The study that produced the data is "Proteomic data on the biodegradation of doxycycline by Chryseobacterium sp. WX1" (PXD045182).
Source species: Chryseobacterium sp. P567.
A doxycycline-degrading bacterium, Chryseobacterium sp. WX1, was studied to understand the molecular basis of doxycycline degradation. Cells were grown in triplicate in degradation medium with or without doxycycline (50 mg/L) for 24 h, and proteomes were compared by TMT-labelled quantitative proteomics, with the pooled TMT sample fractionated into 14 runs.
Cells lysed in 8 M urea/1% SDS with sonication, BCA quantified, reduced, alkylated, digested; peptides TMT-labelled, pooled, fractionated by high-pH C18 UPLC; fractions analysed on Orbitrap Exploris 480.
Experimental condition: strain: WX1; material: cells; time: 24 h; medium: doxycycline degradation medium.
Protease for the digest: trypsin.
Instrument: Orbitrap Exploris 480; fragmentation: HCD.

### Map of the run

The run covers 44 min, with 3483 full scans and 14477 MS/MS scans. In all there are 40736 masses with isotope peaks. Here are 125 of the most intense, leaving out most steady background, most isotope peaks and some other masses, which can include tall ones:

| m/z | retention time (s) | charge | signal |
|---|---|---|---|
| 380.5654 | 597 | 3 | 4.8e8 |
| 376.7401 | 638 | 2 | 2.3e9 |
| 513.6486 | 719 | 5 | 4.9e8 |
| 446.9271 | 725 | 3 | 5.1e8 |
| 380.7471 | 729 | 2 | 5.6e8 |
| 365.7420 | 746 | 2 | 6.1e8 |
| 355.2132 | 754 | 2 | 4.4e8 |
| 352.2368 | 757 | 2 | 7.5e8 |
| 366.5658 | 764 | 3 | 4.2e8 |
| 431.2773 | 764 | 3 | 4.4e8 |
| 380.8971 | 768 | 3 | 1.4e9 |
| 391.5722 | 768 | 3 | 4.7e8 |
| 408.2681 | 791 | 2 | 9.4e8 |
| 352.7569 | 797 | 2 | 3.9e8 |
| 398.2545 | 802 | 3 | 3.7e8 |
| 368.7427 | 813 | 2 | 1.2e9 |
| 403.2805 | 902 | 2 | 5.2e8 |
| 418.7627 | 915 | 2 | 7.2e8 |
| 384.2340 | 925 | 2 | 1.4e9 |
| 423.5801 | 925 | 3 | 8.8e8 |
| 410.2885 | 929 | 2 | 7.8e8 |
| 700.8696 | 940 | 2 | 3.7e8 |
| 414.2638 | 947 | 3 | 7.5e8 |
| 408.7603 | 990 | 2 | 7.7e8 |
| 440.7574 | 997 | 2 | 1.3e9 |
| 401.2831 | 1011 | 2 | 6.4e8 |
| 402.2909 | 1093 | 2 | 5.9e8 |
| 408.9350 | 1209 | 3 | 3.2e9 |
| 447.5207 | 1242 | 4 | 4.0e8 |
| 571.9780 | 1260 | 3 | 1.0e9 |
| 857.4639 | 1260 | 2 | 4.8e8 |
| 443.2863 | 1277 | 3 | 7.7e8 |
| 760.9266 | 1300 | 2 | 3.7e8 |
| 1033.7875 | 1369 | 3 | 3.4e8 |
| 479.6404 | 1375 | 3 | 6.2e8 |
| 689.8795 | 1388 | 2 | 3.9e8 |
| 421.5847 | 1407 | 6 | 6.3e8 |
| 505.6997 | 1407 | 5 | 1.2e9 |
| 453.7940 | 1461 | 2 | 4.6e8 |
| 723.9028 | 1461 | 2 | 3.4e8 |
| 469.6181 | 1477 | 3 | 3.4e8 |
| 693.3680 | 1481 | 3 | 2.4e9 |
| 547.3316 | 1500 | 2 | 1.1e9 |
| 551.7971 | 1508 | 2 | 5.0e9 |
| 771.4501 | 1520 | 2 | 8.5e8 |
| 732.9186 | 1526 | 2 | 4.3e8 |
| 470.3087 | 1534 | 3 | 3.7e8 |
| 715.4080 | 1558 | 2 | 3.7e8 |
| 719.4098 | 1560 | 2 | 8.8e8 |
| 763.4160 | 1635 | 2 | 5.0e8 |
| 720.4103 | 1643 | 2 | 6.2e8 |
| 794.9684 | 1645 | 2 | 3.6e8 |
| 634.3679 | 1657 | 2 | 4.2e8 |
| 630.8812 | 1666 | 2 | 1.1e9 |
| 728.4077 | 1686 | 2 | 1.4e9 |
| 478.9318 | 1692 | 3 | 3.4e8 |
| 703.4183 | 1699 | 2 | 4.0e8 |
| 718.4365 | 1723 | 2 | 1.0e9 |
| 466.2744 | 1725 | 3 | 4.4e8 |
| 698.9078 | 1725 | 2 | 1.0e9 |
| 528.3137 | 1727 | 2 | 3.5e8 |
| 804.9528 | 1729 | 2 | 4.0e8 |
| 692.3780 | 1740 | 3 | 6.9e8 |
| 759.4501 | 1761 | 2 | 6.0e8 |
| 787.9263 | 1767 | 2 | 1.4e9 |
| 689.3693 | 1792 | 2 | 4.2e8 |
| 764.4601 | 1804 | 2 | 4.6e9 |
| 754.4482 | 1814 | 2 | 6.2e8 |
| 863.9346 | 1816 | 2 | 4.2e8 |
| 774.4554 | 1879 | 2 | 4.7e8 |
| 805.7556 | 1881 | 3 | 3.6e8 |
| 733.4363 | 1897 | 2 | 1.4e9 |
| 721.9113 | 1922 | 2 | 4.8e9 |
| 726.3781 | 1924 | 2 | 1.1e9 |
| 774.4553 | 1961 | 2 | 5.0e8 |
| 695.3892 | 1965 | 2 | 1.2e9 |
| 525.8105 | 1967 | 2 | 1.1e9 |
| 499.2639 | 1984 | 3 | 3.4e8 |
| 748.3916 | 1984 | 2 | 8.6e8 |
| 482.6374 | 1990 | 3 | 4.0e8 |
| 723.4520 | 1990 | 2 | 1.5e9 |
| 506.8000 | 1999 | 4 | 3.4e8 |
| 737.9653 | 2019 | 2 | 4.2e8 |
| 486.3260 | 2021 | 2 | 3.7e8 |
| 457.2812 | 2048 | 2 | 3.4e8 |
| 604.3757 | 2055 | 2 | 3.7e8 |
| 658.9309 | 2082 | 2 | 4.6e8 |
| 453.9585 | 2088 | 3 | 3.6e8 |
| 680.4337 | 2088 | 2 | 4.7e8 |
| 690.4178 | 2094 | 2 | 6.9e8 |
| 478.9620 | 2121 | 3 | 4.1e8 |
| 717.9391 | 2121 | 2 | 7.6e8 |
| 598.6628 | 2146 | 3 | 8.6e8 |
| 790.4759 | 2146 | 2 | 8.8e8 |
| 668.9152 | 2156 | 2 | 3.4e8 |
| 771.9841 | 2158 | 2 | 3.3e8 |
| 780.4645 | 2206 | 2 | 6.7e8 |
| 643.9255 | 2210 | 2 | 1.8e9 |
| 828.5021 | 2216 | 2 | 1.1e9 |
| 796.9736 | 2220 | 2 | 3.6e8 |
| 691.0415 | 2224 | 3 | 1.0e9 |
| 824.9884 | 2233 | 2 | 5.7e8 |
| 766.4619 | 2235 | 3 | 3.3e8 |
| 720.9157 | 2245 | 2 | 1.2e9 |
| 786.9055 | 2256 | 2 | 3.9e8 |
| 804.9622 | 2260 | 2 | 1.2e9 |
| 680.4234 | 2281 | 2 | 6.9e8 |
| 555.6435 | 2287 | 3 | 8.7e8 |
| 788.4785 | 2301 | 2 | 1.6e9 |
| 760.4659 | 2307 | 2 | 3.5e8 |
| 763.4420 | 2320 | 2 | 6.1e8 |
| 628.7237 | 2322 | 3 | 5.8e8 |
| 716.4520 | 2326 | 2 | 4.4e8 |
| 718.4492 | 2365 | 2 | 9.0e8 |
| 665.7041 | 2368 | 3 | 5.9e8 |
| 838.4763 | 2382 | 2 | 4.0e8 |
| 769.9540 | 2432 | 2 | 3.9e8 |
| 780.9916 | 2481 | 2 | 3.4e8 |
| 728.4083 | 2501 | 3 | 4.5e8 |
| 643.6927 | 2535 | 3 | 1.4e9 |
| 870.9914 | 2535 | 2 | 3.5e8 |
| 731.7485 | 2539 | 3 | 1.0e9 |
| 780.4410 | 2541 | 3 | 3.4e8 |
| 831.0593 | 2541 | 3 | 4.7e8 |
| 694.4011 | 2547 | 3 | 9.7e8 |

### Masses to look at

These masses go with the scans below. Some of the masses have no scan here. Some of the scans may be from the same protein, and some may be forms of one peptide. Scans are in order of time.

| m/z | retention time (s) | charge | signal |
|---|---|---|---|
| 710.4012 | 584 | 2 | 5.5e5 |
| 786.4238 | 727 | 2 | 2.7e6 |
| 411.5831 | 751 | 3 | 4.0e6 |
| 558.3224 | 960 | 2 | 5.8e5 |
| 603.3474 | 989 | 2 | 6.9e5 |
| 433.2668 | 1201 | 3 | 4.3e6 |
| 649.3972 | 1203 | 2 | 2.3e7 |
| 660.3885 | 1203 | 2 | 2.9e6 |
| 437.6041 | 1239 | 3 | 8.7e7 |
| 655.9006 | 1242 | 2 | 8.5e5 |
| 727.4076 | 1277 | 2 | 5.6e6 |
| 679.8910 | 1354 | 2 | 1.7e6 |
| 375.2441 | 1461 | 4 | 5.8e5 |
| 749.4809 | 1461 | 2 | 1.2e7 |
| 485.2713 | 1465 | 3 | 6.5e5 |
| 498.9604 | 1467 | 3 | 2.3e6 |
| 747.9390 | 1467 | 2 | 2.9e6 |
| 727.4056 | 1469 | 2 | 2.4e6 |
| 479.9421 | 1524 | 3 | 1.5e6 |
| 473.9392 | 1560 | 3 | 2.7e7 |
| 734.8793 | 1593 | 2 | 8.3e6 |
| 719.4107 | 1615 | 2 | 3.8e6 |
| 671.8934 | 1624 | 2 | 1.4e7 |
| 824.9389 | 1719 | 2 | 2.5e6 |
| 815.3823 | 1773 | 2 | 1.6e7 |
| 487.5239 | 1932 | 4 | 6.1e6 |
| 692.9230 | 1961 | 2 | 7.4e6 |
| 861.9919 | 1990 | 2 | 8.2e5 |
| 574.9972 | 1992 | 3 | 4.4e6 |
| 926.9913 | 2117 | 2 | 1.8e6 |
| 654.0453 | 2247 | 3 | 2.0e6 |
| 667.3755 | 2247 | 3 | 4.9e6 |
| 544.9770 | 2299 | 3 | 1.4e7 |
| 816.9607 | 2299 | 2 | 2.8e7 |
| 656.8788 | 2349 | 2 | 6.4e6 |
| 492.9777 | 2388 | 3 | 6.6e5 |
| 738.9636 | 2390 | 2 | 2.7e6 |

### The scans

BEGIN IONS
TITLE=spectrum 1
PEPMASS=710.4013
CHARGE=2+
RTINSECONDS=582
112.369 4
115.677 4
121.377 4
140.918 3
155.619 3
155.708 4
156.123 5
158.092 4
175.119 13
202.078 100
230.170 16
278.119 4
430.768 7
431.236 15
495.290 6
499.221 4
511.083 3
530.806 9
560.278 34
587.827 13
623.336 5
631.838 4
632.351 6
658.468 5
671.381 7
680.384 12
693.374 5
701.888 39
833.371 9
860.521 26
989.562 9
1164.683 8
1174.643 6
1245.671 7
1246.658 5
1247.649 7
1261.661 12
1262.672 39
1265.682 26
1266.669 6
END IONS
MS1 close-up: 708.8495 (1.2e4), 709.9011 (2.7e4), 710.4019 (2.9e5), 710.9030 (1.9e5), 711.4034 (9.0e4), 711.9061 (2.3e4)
Rank 1: (+229.16)-K(+229.16)ASDEANAR
Assignment confidence: fairly confident
Source protein: Peptidase M23 (EU348_19870, A0A411DSK9, Chryseobacterium indologenes)
Identified fragments: parent-NH3++ (701.888), y(5) (560.278), b(4) (860.521), tag ion (230.170), y(4) (431.236), y(1) (175.119), b(7)++ (587.827), y(8) (833.371), b(5) (989.562), b(6)++ (530.806), b(4)++ (430.768), b(8) (1245.671), b(7) (1174.643), b(5)++ (495.290), b(2) (658.468), b(8)++ (623.336), y(1)-NH3 (158.092)

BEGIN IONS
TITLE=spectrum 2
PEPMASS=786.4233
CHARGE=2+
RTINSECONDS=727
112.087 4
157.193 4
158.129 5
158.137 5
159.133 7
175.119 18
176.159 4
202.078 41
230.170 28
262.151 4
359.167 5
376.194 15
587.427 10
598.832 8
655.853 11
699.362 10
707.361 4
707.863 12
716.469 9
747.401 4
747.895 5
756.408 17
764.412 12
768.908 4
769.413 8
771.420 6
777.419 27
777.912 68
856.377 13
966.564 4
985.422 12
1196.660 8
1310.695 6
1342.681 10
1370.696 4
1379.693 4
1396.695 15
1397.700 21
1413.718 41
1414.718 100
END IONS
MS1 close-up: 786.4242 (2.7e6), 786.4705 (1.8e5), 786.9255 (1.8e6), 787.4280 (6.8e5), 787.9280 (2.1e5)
Rank 1: (+229.16)-K(+229.16)ESYTENSR
Assignment confidence: confident
Source protein: HD domain-containing protein (EU348_04480, A0A411DJA6, Chryseobacterium indologenes)
Identified fragments: parent-NH3++ (777.912), tag ion (230.170), parent-H2O++ (777.419), y(1) (175.119), y(3) (376.194), y(7) (856.377), y(8) (985.422), b(7)++ (655.853), b(1) (587.427), b(8)++ (699.362), b(2) (716.469), b(6)++ (598.832), b(6) (1196.660), b(7) (1310.695), y(3)-NH3 (359.167), y(2) (262.151), imm. R-NH3 (112.087), b(4) (966.564)

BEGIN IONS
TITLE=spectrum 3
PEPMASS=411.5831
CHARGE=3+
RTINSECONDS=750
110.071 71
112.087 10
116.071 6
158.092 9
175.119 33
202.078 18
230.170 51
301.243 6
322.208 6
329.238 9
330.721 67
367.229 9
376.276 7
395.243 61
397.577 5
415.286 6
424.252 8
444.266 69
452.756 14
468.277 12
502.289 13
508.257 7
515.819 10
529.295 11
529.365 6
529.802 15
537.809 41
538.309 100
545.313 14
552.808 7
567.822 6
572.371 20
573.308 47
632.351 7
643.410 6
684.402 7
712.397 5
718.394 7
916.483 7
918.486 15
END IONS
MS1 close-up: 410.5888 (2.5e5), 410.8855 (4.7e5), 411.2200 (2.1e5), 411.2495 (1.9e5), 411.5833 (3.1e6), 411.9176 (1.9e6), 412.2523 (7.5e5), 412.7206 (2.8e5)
Rank 1: (+229.16)-VDEAGK(+229.16)R
Assignment confidence: fairly confident
Source protein: Polyketide cyclase (EU348_02945, A0A411DTQ1, Chryseobacterium indologenes)
Identified fragments: b(2) (444.266), y(4)++ (330.721), y(5)++ (395.243), tag ion (230.170), b(3) (573.308), y(1) (175.119), y(3)-NH3 (572.371), a(3) (545.313), y(6)++ (452.756), imm. R-NH3 (112.087), b(1) (329.238), y(1)-NH3 (158.092), y(4)-NH3++ (322.208), y(4)-NH3 (643.410), a(1) (301.243), internal-GK(+229.16) (415.286)

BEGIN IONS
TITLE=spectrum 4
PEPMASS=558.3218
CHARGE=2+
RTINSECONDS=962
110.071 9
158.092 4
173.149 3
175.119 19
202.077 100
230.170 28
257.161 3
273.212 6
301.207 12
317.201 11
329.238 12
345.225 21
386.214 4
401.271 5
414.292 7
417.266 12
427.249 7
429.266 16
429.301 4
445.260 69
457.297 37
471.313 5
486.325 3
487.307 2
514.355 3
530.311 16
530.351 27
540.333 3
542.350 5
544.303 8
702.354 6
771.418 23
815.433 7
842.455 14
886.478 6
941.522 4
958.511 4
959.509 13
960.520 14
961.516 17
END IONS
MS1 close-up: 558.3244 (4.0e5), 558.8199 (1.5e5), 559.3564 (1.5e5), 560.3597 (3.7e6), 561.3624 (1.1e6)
Rank 1: (+229.16)-AIGANDAVR
Assignment confidence: confident
Source protein: Electron transfer flavoprotein subunit beta (EU348_02610, A0A411DIA4, Chryseobacterium indologenes)
Identified fragments: tag ion (230.170), b(6) (771.418), y(3) (345.225), y(1) (175.119), b(7) (842.455), b(1) (301.207), y(8) (815.433), b(2) (414.292), y(7) (702.354), a(1) (273.212), b(3) (471.313), b(4) (542.350), b(8) (941.522), y(1)-NH3 (158.092), a(4) (514.355), y(2)-NH3 (257.161)

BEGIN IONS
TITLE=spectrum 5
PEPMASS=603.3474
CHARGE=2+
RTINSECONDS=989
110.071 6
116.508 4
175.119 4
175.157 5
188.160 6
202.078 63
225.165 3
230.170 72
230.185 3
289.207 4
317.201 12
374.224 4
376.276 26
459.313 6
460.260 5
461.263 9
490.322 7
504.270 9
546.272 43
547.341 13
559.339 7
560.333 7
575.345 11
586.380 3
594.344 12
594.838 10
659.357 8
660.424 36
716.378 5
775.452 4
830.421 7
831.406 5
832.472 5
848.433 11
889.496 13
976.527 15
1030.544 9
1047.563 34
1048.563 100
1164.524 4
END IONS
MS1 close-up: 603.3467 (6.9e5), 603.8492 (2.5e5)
Rank 1: (+229.16)-SGGDLGNK(+229.16)
Assignment confidence: confident
Source protein: 6,7-dimethyl-8-ribityllumazine synthase (ribH, A0A1Z3W6J3, Chryseobacterium indologenes)
Identified fragments: tag ion (230.170), b(4) (546.272), y(4) (660.424), y(1) (376.276), y(7) (889.496), y(3) (547.341), b(1) (317.201), parent-H2O++ (594.344), parent-NH3++ (594.838), b(5) (659.357), y(2) (490.322), b(7) (830.421), b(6) (716.378), y(6) (832.472), y(5) (775.452), b(2) (374.224), a(1) (289.207)

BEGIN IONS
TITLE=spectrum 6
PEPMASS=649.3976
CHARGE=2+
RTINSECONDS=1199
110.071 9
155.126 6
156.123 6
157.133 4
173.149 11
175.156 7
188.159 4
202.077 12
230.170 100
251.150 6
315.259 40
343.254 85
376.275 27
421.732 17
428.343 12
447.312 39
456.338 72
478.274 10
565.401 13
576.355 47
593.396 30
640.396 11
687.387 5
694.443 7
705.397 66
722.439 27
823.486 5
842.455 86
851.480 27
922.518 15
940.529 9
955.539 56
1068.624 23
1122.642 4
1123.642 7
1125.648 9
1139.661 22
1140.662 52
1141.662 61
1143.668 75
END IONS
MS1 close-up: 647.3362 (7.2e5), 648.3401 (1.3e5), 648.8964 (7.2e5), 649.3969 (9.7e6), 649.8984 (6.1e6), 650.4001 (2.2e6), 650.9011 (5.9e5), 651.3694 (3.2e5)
Rank 1: (+229.16)-LLHEEAK(+229.16)
Assignment confidence: confident
Source protein: Electron transfer flavoprotein subunit beta (EU348_02610, A0A411DIA4, Chryseobacterium indologenes)
Identified fragments: tag ion (230.170), y(5) (842.455), b(1) (343.254), b(2) (456.338), y(4) (705.397), y(6) (955.539), y(3) (576.355), a(1) (315.259), y(2) (447.312), b(3) (593.396), b(5) (851.480), b(4) (722.439), y(1) (376.275), y(5)++ (421.732), b(6) (922.518), a(3) (565.401), a(2) (428.343), parent-H2O++ (640.396), y(6)++ (478.274), imm. H (110.071), a(4) (694.443), internal-LH (251.150), a(5) (823.486), y(4)-H2O (687.387)

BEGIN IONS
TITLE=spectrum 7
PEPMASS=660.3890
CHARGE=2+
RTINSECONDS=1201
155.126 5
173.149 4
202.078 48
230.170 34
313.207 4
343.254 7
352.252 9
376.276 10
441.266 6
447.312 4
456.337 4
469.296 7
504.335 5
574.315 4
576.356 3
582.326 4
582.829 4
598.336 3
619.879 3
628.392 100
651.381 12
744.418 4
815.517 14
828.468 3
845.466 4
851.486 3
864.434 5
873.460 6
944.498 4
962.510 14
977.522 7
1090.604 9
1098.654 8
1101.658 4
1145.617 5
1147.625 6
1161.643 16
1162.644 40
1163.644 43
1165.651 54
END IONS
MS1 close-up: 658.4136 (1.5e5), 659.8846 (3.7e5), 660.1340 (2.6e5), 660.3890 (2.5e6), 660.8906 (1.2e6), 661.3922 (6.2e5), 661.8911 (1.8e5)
Rank 1: (+229.16)-LLHEEAK(+229.16), carrying a sodium ion in place of a proton (+21.982 Da) at an undetermined site
Assignment confidence: tentative
Source protein: Electron transfer flavoprotein subunit beta (EU348_02610, A0A411DIA4, Chryseobacterium indologenes), if the peptide is right
Identified fragments: tag ion (230.170), parent-H2O++ (651.381), y(1) (376.276), y(6) (977.522), b(1) (343.254), b(5) (873.460), y(5) (864.434), b(6) (944.498), y(2) (447.312), b(2) (456.337), a(5) (845.466), b(4) (744.418), y(3) (576.356)

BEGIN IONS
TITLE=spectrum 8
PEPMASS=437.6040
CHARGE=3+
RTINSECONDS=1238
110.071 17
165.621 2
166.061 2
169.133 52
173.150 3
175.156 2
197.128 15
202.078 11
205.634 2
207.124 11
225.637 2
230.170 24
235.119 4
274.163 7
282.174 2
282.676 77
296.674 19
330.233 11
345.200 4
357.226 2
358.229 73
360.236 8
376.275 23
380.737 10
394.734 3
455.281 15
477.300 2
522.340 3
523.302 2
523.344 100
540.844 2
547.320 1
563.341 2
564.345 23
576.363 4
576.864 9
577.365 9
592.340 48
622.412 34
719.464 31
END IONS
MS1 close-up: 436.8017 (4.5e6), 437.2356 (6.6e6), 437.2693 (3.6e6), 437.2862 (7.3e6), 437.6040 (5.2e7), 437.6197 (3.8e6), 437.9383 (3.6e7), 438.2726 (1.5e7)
Rank 1: (+229.16)-QPHPVFK(+229.16)
Assignment confidence: confident
Source protein: Peptidase M23 (EU348_19870, A0A411DSK9, Chryseobacterium indologenes)
Identified fragments: y(2) (523.344), b(1) (358.229), internal-PV-CO (169.133), b(3) (592.340), y(3) (622.412), y(4) (719.464), tag ion (230.170), y(1) (376.275), a(3) (564.345), b(3)++ (296.674), imm. H (110.071), b(2) (455.281), internal-PV (197.128), internal-PH-CO (207.124), a(1) (330.233), y(4)++ (360.236), internal-PH (235.119), b(4)++ (345.200), b(5)++ (394.734)

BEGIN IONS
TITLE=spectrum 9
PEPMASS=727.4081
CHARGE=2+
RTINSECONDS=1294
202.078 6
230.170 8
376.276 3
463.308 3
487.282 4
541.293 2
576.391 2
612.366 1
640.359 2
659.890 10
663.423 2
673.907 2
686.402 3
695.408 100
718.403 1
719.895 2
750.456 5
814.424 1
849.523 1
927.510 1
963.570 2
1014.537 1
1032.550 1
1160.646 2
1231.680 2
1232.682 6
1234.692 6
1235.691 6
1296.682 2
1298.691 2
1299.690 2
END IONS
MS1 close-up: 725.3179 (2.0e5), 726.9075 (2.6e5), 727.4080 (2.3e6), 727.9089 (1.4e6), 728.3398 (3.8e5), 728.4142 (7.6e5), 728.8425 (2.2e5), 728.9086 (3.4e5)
Rank 1: (+229.16)-GGM(+15.99)NVSSLSK(+229.16)
Assignment confidence: fairly confident
Source protein: Opacity protein (AOB46_12215, A0A0N0IVZ2, Chryseobacterium indologenes)
Identified fragments: parent-CH4SO++ (695.408), tag ion (230.170), y(5) (750.456), y(1) (376.276), y(2) (463.308), y(4) (663.423), y(7) (963.570), b(5)-CH4SO (640.359), b(4)-CH4SO (541.293), y(3) (576.391), b(7)-CH4SO (814.424), b(8)-CH4SO (927.510), parent-H2O++ (718.403), y(6) (849.523), b(9)-CH4SO (1014.537)

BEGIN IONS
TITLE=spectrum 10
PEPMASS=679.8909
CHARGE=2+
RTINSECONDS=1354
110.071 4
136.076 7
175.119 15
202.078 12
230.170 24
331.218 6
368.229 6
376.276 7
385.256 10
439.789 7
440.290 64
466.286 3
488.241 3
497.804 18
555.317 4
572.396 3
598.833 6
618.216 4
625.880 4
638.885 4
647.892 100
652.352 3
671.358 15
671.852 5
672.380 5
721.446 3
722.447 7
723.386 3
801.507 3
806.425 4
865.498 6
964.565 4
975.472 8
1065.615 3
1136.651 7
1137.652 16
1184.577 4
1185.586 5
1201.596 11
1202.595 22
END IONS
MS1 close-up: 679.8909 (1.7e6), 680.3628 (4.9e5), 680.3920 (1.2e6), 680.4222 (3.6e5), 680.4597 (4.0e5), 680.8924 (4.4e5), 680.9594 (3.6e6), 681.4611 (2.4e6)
Rank 1: (+229.16)-TYGTAM(+15.99)IK(+229.16)
Assignment confidence: fairly confident
Source protein: HD domain-containing protein (EU348_04480, A0A411DJA6, Chryseobacterium indologenes)
Identified fragments: parent-CH4SO++ (647.892), tag ion (230.170), imm. Y (136.076), y(1) (376.276), b(1) (331.218), y(6) (865.498), y(7)-CH4SO (964.565), b(6)-CH4SO (806.425), y(6)-CH4SO (801.507), y(3)-CH4SO (572.396), a(2) (466.286), b(5) (723.386), b(4) (652.352)

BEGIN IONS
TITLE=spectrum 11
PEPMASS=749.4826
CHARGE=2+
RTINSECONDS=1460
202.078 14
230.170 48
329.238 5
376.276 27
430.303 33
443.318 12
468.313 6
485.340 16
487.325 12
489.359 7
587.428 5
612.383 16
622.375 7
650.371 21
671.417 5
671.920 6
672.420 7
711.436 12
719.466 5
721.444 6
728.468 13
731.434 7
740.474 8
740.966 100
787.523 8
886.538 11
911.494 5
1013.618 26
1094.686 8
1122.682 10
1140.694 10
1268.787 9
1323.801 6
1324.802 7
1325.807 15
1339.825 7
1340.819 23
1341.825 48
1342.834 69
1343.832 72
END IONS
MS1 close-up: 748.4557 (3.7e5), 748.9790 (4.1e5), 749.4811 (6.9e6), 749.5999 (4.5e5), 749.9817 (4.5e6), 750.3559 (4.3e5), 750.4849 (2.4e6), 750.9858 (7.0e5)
Rank 1: (+229.16)-VRPEQGLLK(+229.16)
Assignment confidence: confident
Source protein: 3-isopropylmalate dehydrogenase (leuB, A0A411DMT0, Chryseobacterium indologenes)
Identified fragments: parent-NH3++ (740.966), tag ion (230.170), y(1) (376.276), y(7) (1013.618), b(2) (485.340), b(4) (711.436), b(8) (1122.682), y(5) (787.523), a(8) (1094.686), parent-H2O++ (740.474), y(2) (489.359), b(2)-NH3 (468.313), b(1) (329.238)

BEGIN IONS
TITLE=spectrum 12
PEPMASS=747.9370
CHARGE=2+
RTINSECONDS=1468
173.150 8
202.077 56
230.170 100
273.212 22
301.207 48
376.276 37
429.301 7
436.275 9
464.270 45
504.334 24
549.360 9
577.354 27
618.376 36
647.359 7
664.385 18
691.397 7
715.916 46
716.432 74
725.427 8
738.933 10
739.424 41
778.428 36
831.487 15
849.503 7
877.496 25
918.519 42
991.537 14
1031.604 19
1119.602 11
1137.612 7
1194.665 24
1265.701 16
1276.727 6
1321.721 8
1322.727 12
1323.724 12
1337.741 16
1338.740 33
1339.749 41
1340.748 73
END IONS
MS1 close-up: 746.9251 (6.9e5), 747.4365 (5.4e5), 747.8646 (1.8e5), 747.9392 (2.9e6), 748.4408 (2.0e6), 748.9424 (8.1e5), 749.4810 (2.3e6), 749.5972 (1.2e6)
Rank 1: (+229.16)-AYLSNVNQK(+229.16)
Assignment confidence: confident
Source protein: Peptidase M23 (EU348_19870, A0A411DSK9, Chryseobacterium indologenes)
Identified fragments: tag ion (230.170), b(1) (301.207), b(2) (464.270), y(6) (918.519), parent-NH3++ (739.424), y(1) (376.276), y(3) (618.376), b(5) (778.428), b(3) (577.354), b(6) (877.496), y(8) (1194.665), y(2) (504.334), a(1) (273.212), y(7) (1031.604), b(4) (664.385), y(5) (831.487), b(7) (991.537), b(8) (1119.602), parent-H2O++ (738.933), a(2) (436.275), a(3) (549.360), a(6) (849.503)

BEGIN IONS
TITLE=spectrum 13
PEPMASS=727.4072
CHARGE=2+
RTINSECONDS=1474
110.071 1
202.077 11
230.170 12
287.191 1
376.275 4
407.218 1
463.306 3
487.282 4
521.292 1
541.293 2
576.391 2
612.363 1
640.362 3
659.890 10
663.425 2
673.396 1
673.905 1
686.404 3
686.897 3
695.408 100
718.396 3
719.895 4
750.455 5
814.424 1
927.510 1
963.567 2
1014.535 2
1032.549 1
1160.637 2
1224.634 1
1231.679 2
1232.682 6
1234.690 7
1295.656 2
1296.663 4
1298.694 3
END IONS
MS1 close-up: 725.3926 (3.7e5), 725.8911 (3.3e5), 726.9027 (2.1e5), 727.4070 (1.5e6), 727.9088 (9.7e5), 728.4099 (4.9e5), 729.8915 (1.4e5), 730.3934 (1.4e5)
The same precursor as scan 9, but 3 min later. The peaks in common include scan 9's y(1), y(2), y(3), y(4), y(5) and y(7).
Rank 1: (+229.16)-GGM(+15.99)NVSSLSK(+229.16)
Assignment confidence: fairly confident
Source protein: Opacity protein (AOB46_12215, A0A0N0IVZ2, Chryseobacterium indologenes)
Identified fragments: parent-CH4SO++ (695.408), tag ion (230.170), y(5) (750.455), y(1) (376.275), y(2) (463.306), parent-H2O++ (718.396), b(5)-CH4SO (640.362), y(4) (663.425), b(9)-CH4SO (1014.535), y(7) (963.567), y(3) (576.391), b(4)-CH4SO (541.293), b(1) (287.191), b(8)-CH4SO (927.510), b(7)-CH4SO (814.424)

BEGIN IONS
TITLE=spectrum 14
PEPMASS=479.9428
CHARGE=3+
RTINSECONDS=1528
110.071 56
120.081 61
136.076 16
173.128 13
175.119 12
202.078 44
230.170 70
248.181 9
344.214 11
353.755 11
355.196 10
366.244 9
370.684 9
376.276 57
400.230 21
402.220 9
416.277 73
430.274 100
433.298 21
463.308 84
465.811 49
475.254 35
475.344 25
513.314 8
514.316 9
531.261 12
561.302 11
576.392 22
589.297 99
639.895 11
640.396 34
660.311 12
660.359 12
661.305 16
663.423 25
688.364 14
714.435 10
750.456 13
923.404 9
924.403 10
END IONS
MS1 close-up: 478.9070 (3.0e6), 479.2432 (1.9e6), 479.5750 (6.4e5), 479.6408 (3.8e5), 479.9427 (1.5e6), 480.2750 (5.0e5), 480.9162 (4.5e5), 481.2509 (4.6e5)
Compared with scan 13, this peptide measures about 15.99 Da lighter. The peaks in common include that scan's y(1), y(2), y(3), y(4) and y(5).
Rank 1: (+229.16)-GGMNVSSLSK(+229.16)
Assignment confidence: confident
Source protein: Opacity protein (AOB46_12215, A0A0N0IVZ2, Chryseobacterium indologenes)
Identified fragments: b(4) (589.297), y(2) (463.308), tag ion (230.170), y(1) (376.276), b(3) (475.254), y(4) (663.423), y(3) (576.392), b(5) (688.364), y(5) (750.456), b(2) (344.214), a(4) (561.302)

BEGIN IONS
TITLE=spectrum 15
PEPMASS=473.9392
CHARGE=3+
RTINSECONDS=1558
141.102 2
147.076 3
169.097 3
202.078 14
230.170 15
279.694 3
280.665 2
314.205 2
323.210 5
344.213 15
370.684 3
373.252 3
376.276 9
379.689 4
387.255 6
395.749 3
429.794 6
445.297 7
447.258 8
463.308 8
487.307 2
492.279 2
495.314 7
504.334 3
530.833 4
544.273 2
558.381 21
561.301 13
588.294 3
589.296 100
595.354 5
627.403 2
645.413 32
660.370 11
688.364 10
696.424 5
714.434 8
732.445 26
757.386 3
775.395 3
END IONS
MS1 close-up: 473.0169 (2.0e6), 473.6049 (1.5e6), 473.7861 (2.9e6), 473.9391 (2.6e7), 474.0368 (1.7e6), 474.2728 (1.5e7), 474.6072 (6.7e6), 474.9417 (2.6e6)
Compared with scan 14, the neutral mass is about 18.01 Da lighter. Recurring here: that scan's b(2), b(4), b(5) and y(1). Shifted by that mass: that scan's y(2) to 445.297, y(3) to 558.381, y(4) to 645.413, y(5) to 732.445.
Rank 1: (+229.16)-GGMNVSSLS(-18.01)K(+229.16)
Assignment confidence: leaning
Runners-up: (+229.16)-GGMNVSS(-18.01)LSK(+229.16) [doubtful]
Source protein: Opacity protein (AOB46_12215, A0A0N0IVZ2, Chryseobacterium indologenes), if the peptide is right
Identified fragments, taking the likeliest candidate: b(4) (589.296), y(4) (645.413), y(5) (732.445), y(3) (558.381), tag ion (230.170), b(2) (344.213), a(4) (561.301), a(5) (660.370), b(5) (688.364), y(1) (376.276), a(3) (447.258), y(5)-H2O (714.434), y(2) (445.297), y(4)++ (323.210), y(3)++ (279.694), b(6)-H2O (757.386), b(6) (775.395), y(4)-H2O (627.403), y(4)-H2O++ (314.205)

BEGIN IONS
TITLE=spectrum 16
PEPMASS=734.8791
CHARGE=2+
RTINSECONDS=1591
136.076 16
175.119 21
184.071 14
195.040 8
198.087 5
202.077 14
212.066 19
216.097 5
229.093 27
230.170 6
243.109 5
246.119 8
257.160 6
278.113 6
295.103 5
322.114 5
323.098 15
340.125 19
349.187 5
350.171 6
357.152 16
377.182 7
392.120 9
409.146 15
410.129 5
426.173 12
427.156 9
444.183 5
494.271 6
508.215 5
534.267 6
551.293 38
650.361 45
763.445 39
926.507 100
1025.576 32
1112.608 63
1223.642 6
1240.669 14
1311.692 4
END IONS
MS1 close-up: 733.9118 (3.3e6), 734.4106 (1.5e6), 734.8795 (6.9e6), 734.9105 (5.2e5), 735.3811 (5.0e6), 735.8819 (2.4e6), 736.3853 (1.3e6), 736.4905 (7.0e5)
Rank 1: NNQSVYIVGGYVR
Assignment confidence: confident
Source protein: HD domain-containing protein (EU348_04480, A0A411DJA6, Chryseobacterium indologenes)
Identified fragments: y(8) (926.507), y(10) (1112.608), y(6) (650.361), y(7) (763.445), y(5) (551.293), y(9) (1025.576), b(2) (229.093), y(1) (175.119), b(2)-NH3 (212.066), b(3)-NH3 (340.125), b(3) (357.152), imm. Y (136.076), y(11) (1240.669), b(4)-H2O (426.173), b(4)-NH3 (427.156), internal-VGGY (377.182), y(11)-NH3 (1223.642), internal-GGY (278.113), y(4) (494.271), y(2)-NH3 (257.160), y(5)-NH3 (534.267), internal-SVY (350.171), b(4) (444.183), internal-NQ (243.109), internal-QS-H2O (198.087), internal-QS (216.097)

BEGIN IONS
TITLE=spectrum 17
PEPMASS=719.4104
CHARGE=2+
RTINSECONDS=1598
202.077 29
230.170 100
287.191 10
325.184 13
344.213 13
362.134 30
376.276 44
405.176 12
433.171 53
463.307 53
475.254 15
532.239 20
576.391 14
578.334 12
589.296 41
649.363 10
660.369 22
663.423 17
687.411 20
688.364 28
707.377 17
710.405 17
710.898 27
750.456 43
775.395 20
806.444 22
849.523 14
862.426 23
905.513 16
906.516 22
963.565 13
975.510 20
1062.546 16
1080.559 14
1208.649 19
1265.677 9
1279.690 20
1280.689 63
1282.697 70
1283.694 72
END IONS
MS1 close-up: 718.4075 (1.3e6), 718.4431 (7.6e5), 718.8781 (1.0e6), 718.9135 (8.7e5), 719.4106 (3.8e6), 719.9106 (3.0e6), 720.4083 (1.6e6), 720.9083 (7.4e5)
Same neutral mass as scan 14, at another charge. The peaks in common include scan 14's b(3), b(4), b(5), y(1), y(2), y(3), y(4) and y(5).
Rank 1: (+229.16)-GGMNVSSLSK(+229.16)
Assignment confidence: confident
Source protein: Opacity protein (AOB46_12215, A0A0N0IVZ2, Chryseobacterium indologenes)
Identified fragments: tag ion (230.170), y(2) (463.307), y(1) (376.276), y(5) (750.456), b(4) (589.296), b(5) (688.364), parent-NH3++ (710.898), b(7) (862.426), a(5) (660.369), b(6) (775.395), b(8) (975.510), parent-H2O++ (710.405), y(4) (663.423), b(9) (1062.546), b(3) (475.254), y(3) (576.391), y(6) (849.523), b(2) (344.213), y(7) (963.565), b(1) (287.191)

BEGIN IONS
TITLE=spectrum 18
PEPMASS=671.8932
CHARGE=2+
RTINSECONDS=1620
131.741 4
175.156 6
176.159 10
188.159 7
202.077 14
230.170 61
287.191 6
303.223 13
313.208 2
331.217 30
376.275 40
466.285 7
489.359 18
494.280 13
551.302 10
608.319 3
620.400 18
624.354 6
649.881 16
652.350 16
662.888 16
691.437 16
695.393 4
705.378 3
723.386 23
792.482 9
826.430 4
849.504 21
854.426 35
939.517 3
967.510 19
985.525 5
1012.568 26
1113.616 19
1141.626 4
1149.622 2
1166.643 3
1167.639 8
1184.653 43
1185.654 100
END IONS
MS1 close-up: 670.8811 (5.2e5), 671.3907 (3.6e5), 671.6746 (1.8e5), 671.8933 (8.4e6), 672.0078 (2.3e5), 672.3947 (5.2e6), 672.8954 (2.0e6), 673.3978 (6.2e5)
Compared with scan 10, the neutral mass is about 16.00 Da lighter. Shared peaks include that scan's b(1), b(4), b(5) and y(1). Moved by the same mass: scan 10's y(6) to 849.504.
Rank 1: (+229.16)-TYGTAMIK(+229.16)
Assignment confidence: confident
Source protein: HD domain-containing protein (EU348_04480, A0A411DJA6, Chryseobacterium indologenes)
Identified fragments: tag ion (230.170), y(1) (376.275), b(6) (854.426), b(1) (331.217), y(7) (1012.568), b(5) (723.386), y(6) (849.504), b(7) (967.510), y(2) (489.359), y(3) (620.400), parent-H2O++ (662.888), b(4) (652.350), y(4) (691.437), b(2) (494.280), a(1) (303.223), b(3) (551.302), y(5) (792.482), a(2) (466.285), a(4) (624.354), a(6) (826.430), a(5) (695.393), b(5)-H2O (705.378), a(7) (939.517)

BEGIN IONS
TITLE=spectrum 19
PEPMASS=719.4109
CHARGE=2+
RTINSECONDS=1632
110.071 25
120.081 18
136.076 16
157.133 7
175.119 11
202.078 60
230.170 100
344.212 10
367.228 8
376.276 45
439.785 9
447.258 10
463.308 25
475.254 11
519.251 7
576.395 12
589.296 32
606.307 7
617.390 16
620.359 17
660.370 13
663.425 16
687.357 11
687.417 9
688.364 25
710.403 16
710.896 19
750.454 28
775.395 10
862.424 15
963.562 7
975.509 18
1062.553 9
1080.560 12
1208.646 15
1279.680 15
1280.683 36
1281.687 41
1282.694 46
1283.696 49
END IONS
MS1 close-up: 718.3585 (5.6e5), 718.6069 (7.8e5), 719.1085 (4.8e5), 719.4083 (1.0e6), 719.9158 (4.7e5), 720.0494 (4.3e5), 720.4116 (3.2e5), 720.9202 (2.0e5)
The same neutral mass as scan 14, in a different charge state, but 2 min later. Recurring here: scan 14's b(3), b(4), b(5), y(1), y(2), y(3), y(4) and y(5).
Rank 1: (+229.16)-GGMNVSSLSK(+229.16)
Assignment confidence: confident
Source protein: Opacity protein (AOB46_12215, A0A0N0IVZ2, Chryseobacterium indologenes)
Identified fragments: tag ion (230.170), y(1) (376.276), b(4) (589.296), y(5) (750.454), b(5) (688.364), y(2) (463.308), parent-NH3++ (710.896), b(8) (975.509), parent-H2O++ (710.403), y(4) (663.425), b(7) (862.424), a(5) (660.370), y(3) (576.395), b(3) (475.254), b(6) (775.395), b(2) (344.212), a(3) (447.258), b(9) (1062.553), y(7) (963.562)

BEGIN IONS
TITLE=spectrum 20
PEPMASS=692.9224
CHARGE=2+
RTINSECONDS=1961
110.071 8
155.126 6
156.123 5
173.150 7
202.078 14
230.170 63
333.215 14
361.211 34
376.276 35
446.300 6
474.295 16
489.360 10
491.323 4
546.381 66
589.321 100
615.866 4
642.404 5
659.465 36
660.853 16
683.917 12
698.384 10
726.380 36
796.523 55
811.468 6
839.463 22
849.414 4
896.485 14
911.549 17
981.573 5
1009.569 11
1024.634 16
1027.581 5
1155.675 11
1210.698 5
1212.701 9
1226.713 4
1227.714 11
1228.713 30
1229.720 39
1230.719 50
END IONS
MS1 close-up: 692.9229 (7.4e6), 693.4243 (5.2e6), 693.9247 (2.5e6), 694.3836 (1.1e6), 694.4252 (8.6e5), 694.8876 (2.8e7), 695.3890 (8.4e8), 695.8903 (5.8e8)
Rank 1: (+229.16)-MLDHLGLK(+229.16)
Assignment confidence: confident
Source protein: 3-isopropylmalate dehydrogenase (leuB, A0A411DMT0, Chryseobacterium indologenes)
Identified fragments: b(3) (589.321), y(3) (546.381), tag ion (230.170), y(5) (796.523), b(4) (726.380), y(4) (659.465), y(1) (376.276), b(1) (361.211), b(5) (839.463), y(6) (911.549), y(7) (1024.634), b(2) (474.295), a(1) (333.215), b(6) (896.485), parent-H2O++ (683.917), b(7) (1009.569), y(2) (489.360), a(4) (698.384), imm. H (110.071), a(2) (446.300), a(5) (811.468), a(7) (981.573)

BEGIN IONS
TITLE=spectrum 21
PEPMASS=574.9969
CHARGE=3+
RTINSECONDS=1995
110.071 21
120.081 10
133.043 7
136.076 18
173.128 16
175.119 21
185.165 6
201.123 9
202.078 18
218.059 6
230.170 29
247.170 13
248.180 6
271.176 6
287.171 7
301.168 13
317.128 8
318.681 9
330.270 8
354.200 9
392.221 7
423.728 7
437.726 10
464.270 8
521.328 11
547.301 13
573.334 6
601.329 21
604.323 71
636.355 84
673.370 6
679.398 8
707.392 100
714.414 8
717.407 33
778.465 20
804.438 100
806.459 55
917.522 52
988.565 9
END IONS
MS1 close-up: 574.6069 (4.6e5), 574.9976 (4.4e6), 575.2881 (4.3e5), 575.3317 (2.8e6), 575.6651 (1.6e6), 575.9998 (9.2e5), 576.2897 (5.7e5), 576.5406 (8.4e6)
Rank 1: K(+229.16)YDAVISIGC(+57.02)VIR
Assignment confidence: confident
Source protein: 6,7-dimethyl-8-ribityllumazine synthase (ribH, A0A1Z3W6J3, Chryseobacterium indologenes)
Identified fragments: b(4) (707.392), y(7) (804.438), b(3) (636.355), y(5) (604.323), b(5) (806.459), y(8) (917.522), y(6) (717.407), tag ion (230.170), y(1) (175.119), a(5) (778.465), imm. Y (136.076), internal-IS-CO (173.128), y(4) (547.301), b(2) (521.328), internal-IS (201.123), b(3)++ (318.681), b(7)-H2O (988.565), b(4)++ (354.200), internal-GC(+57.02)V (317.128), a(4) (679.398), a(1) (330.270), imm. C(cam) (133.043), internal-GC(+57.02) (218.059), y(2)-NH3 (271.176)

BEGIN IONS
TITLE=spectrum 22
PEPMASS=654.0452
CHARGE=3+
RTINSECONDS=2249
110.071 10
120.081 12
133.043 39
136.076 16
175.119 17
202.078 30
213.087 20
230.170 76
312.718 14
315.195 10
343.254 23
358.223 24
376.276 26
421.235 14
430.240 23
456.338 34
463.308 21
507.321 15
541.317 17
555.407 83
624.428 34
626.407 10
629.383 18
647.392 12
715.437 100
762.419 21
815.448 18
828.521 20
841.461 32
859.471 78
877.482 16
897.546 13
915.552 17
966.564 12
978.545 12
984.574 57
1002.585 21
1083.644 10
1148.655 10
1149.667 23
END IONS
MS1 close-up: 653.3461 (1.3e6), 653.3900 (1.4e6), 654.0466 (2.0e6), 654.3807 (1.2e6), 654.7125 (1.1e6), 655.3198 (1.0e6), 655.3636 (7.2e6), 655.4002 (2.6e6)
Rank 1: (+229.16)-ILVC(+57.02)ISSVPDT(-18.01)TSK(+229.16)
Assignment confidence: tentative
Runners-up: (+229.16)-ILVC(+57.02)ISSVPDTT(-18.01)SK(+229.16) [tentative]
Source protein: Electron transfer flavoprotein subunit beta (EU348_02610, A0A411DIA4, Chryseobacterium indologenes)
Identified fragments, taking the likeliest candidate: b(4) (715.437), b(3) (555.407), y(6) (859.471), tag ion (230.170), b(7)-H2O (984.574), imm. C(cam) (133.043), b(2) (456.338), y(6)-H2O (841.461), y(1) (376.276), b(1) (343.254), y(6)++ (430.240), y(5) (762.419), y(2) (463.308), b(7) (1002.585), internal-PD (213.087), b(5) (828.521), y(4)-H2O (629.383), b(6) (915.552), y(6)-H2O++ (421.235), b(6)-H2O (897.546), y(4) (647.392), y(4)-H2O++ (315.195), b(8)-H2O (1083.644)

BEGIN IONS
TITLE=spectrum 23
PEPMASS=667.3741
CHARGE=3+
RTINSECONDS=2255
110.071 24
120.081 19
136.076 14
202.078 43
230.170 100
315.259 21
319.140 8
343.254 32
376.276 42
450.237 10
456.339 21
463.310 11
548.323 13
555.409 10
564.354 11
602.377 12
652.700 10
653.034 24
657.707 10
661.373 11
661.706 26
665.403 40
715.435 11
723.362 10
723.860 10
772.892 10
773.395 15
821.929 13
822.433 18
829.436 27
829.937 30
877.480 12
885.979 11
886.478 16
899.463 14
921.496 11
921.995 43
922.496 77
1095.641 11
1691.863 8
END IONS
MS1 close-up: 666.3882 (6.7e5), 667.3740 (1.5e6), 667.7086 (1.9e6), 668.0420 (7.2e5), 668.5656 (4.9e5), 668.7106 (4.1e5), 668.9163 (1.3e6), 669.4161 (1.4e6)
Rank 1: (+229.16)-ILVC(+57.02)ISSVPDTTSK(+229.16), carrying a sodium ion in place of a proton (+21.982 Da) at an undetermined site
Assignment confidence: fairly confident
Source protein: Electron transfer flavoprotein subunit beta (EU348_02610, A0A411DIA4, Chryseobacterium indologenes)
Identified fragments: tag ion (230.170), y(1) (376.276), y(4) (665.403), b(1) (343.254), y(13)++ isotope (829.937), y(13)++ (829.436), parent-NH3+++ (661.706), b(2) (456.339), a(1) (315.259), y(12)++ isotope (773.395), y(6) (899.463), y(2) (463.310), b(4) (715.435), parent-H2O+++ (661.373), y(3) (564.354), b(3) (555.409), y(6)++ (450.237), y(11)++ isotope (723.860), y(11)++ (723.362), y(12)++ (772.892)

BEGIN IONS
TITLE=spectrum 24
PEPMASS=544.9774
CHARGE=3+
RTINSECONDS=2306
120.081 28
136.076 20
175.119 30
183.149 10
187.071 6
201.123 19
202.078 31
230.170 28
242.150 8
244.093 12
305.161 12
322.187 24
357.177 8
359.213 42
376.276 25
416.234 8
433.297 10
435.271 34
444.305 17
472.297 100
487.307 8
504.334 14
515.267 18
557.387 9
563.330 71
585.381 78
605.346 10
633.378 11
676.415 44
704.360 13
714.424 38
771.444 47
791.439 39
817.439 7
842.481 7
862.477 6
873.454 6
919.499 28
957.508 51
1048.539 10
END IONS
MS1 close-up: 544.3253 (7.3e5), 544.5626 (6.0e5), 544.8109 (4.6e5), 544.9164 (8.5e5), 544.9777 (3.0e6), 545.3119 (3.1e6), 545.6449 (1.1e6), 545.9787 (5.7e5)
Rank 1: (+229.16)-EIIEGADIQIFR
Assignment confidence: confident
Source protein: 3-isopropylmalate dehydrogenase (leuB, A0A411DMT0, Chryseobacterium indologenes)
Identified fragments: b(2) (472.297), b(3) (585.381), y(4) (563.330), b(7) (957.508), b(5) (771.444), y(5) (676.415), b(1) (359.213), y(6) (791.439), b(4) (714.424), y(3) (435.271), y(1) (175.119), y(8) (919.499), imm. F (120.081), tag ion (230.170), y(2) (322.187), a(2) (444.305), internal-GAD (244.093), y(2)-NH3 (305.161), y(9) (1048.539), a(3) (557.387), internal-IQ (242.150), internal-DIQ (357.177), b(6) (842.481), y(7) (862.477), internal-EG (187.071)

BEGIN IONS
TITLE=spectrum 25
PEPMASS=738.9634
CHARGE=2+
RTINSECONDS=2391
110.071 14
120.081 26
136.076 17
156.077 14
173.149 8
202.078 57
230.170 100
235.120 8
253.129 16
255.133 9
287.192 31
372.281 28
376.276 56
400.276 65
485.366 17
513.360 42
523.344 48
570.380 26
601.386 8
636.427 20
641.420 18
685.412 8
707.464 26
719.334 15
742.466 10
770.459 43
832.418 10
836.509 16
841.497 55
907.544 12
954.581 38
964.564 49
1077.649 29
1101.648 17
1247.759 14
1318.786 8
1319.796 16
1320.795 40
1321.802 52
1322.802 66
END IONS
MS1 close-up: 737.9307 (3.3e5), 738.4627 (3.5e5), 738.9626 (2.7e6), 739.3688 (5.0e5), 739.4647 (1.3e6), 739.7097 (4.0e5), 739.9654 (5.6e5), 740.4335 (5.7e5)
Rank 1: (+229.16)-GLIGAEAIFK(+229.16)
Assignment confidence: confident
Source protein: 3-isopropylmalate dehydrogenase (leuB, A0A411DMT0, Chryseobacterium indologenes)
Identified fragments: tag ion (230.170), b(2) (400.276), y(1) (376.276), b(7) (841.497), y(7) (964.564), y(2) (523.344), b(6) (770.459), b(3) (513.360), b(8) (954.581), b(1) (287.192), y(8) (1077.649), a(2) (372.281), b(4) (570.380), y(4) (707.464), imm. F (120.081), y(3) (636.427), b(5) (641.420), a(3) (485.366), b(9) (1101.648), y(5) (836.509), y(6) (907.544), a(6) (742.466)

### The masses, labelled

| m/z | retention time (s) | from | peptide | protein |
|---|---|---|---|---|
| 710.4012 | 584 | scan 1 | (+229.16)-K(+229.16)ASDEANAR | Peptidase M23 (A0A411DSK9) |
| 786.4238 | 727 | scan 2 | (+229.16)-K(+229.16)ESYTENSR | HD domain-containing protein (A0A411DJA6) |
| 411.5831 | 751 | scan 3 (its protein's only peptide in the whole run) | (+229.16)-VDEAGK(+229.16)R | Polyketide cyclase (A0A411DTQ1) (rests on one peptide) |
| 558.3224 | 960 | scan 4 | (+229.16)-AIGANDAVR | Electron transfer flavoprotein subunit beta (A0A411DIA4) |
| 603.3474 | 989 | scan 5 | (+229.16)-SGGDLGNK(+229.16) | ribH |
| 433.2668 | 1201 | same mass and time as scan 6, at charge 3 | (+229.16)-LLHEEAK(+229.16) | Electron transfer flavoprotein subunit beta (A0A411DIA4) |
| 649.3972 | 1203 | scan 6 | (+229.16)-LLHEEAK(+229.16) | Electron transfer flavoprotein subunit beta (A0A411DIA4) |
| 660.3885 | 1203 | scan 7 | (+229.16)-LLHEEAK(+229.16) with a sodium ion in place of a proton (+21.982 Da); the site is not settled (only a guess) | Electron transfer flavoprotein subunit beta (A0A411DIA4), if the peptide is right |
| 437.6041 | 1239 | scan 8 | (+229.16)-QPHPVFK(+229.16) | Peptidase M23 (A0A411DSK9) |
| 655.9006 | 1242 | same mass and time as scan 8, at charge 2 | (+229.16)-QPHPVFK(+229.16) | Peptidase M23 (A0A411DSK9) |
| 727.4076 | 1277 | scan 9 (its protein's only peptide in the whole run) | (+229.16)-GGM(+15.99)NVSSLSK(+229.16) | Opacity protein (A0A0N0IVZ2) (rests on one peptide) |
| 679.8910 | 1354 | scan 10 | (+229.16)-TYGTAM(+15.99)IK(+229.16) | HD domain-containing protein (A0A411DJA6) |
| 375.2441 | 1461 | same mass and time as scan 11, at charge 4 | (+229.16)-VRPEQGLLK(+229.16) | leuB |
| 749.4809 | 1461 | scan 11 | (+229.16)-VRPEQGLLK(+229.16) | leuB |
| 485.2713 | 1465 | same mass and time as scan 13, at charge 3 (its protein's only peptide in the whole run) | (+229.16)-GGM(+15.99)NVSSLSK(+229.16) | Opacity protein (A0A0N0IVZ2) (rests on one peptide) |
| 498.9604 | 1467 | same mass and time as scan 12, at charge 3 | (+229.16)-AYLSNVNQK(+229.16) | Peptidase M23 (A0A411DSK9) |
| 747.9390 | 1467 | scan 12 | (+229.16)-AYLSNVNQK(+229.16) | Peptidase M23 (A0A411DSK9) |
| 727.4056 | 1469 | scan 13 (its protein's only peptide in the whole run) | (+229.16)-GGM(+15.99)NVSSLSK(+229.16) | Opacity protein (A0A0N0IVZ2) (rests on one peptide) |
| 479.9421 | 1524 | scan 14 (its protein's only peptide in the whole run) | (+229.16)-GGMNVSSLSK(+229.16) | Opacity protein (A0A0N0IVZ2) (rests on one peptide) |
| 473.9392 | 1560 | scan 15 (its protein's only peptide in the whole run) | (+229.16)-GGMNVSSLS(-18.01)K(+229.16) (uncertain) | Opacity protein (A0A0N0IVZ2), if the peptide is right (rests on one peptide) |
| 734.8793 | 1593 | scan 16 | NNQSVYIVGGYVR | HD domain-containing protein (A0A411DJA6) |
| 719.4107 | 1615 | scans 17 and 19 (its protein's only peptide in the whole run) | (+229.16)-GGMNVSSLSK(+229.16) | Opacity protein (A0A0N0IVZ2) (rests on one peptide) |
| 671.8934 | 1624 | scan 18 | (+229.16)-TYGTAMIK(+229.16) | HD domain-containing protein (A0A411DJA6) |
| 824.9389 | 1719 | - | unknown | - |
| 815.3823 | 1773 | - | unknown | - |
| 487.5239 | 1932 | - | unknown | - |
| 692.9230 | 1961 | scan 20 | (+229.16)-MLDHLGLK(+229.16) | leuB |
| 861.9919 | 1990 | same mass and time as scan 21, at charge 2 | K(+229.16)YDAVISIGC(+57.02)VIR | ribH |
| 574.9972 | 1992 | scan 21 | K(+229.16)YDAVISIGC(+57.02)VIR | ribH |
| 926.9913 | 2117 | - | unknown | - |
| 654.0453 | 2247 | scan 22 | (+229.16)-ILVC(+57.02)ISSVPDT(-18.01)TSK(+229.16) (site uncertain) | Electron transfer flavoprotein subunit beta (A0A411DIA4) |
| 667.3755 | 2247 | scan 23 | (+229.16)-ILVC(+57.02)ISSVPDTTSK(+229.16) and a sodium ion in place of a proton (+21.982 Da), position not fixed by the fragments | Electron transfer flavoprotein subunit beta (A0A411DIA4) |
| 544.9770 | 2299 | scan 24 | (+229.16)-EIIEGADIQIFR | leuB |
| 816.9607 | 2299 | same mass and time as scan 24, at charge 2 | (+229.16)-EIIEGADIQIFR | leuB |
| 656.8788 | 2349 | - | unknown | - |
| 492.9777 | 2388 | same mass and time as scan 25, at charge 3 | (+229.16)-GLIGAEAIFK(+229.16) | leuB |
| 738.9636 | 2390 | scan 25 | (+229.16)-GLIGAEAIFK(+229.16) | leuB |

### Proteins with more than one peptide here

- Scans 1, 8 and 12: 3 peptides of Peptidase M23 (EU348_19870, A0A411DSK9, Chryseobacterium indologenes). These scans cover residues 56-64, 332-340 and 411-417 of its 520 residues.
- Scans 2, 10, 16 and 18: 3 peptides of HD domain-containing protein (EU348_04480, A0A411DJA6, Chryseobacterium indologenes). These scans cover residues 24-36, 78-85 and 98-106 of its 472 residues.
- Scans 4, 6, 22 and 23: 3 peptides of Electron transfer flavoprotein subunit beta (EU348_02610, A0A411DIA4, Chryseobacterium indologenes). These scans cover residues 3-16, 76-84 and 240-246 of its 248 residues. Scan 7 may belong here too.
- Scans 5 and 21: 2 peptides of 6,7-dimethyl-8-ribityllumazine synthase (ribH, A0A1Z3W6J3, Chryseobacterium indologenes). These scans cover residues 78-90 and 135-142 of its 172 residues.
- Scans 11, 20, 24 and 25: 4 peptides of 3-isopropylmalate dehydrogenase (leuB, A0A411DMT0, Chryseobacterium indologenes). These scans cover residues 44-53, 90-98, 127-138 and 304-311 of its 374 residues.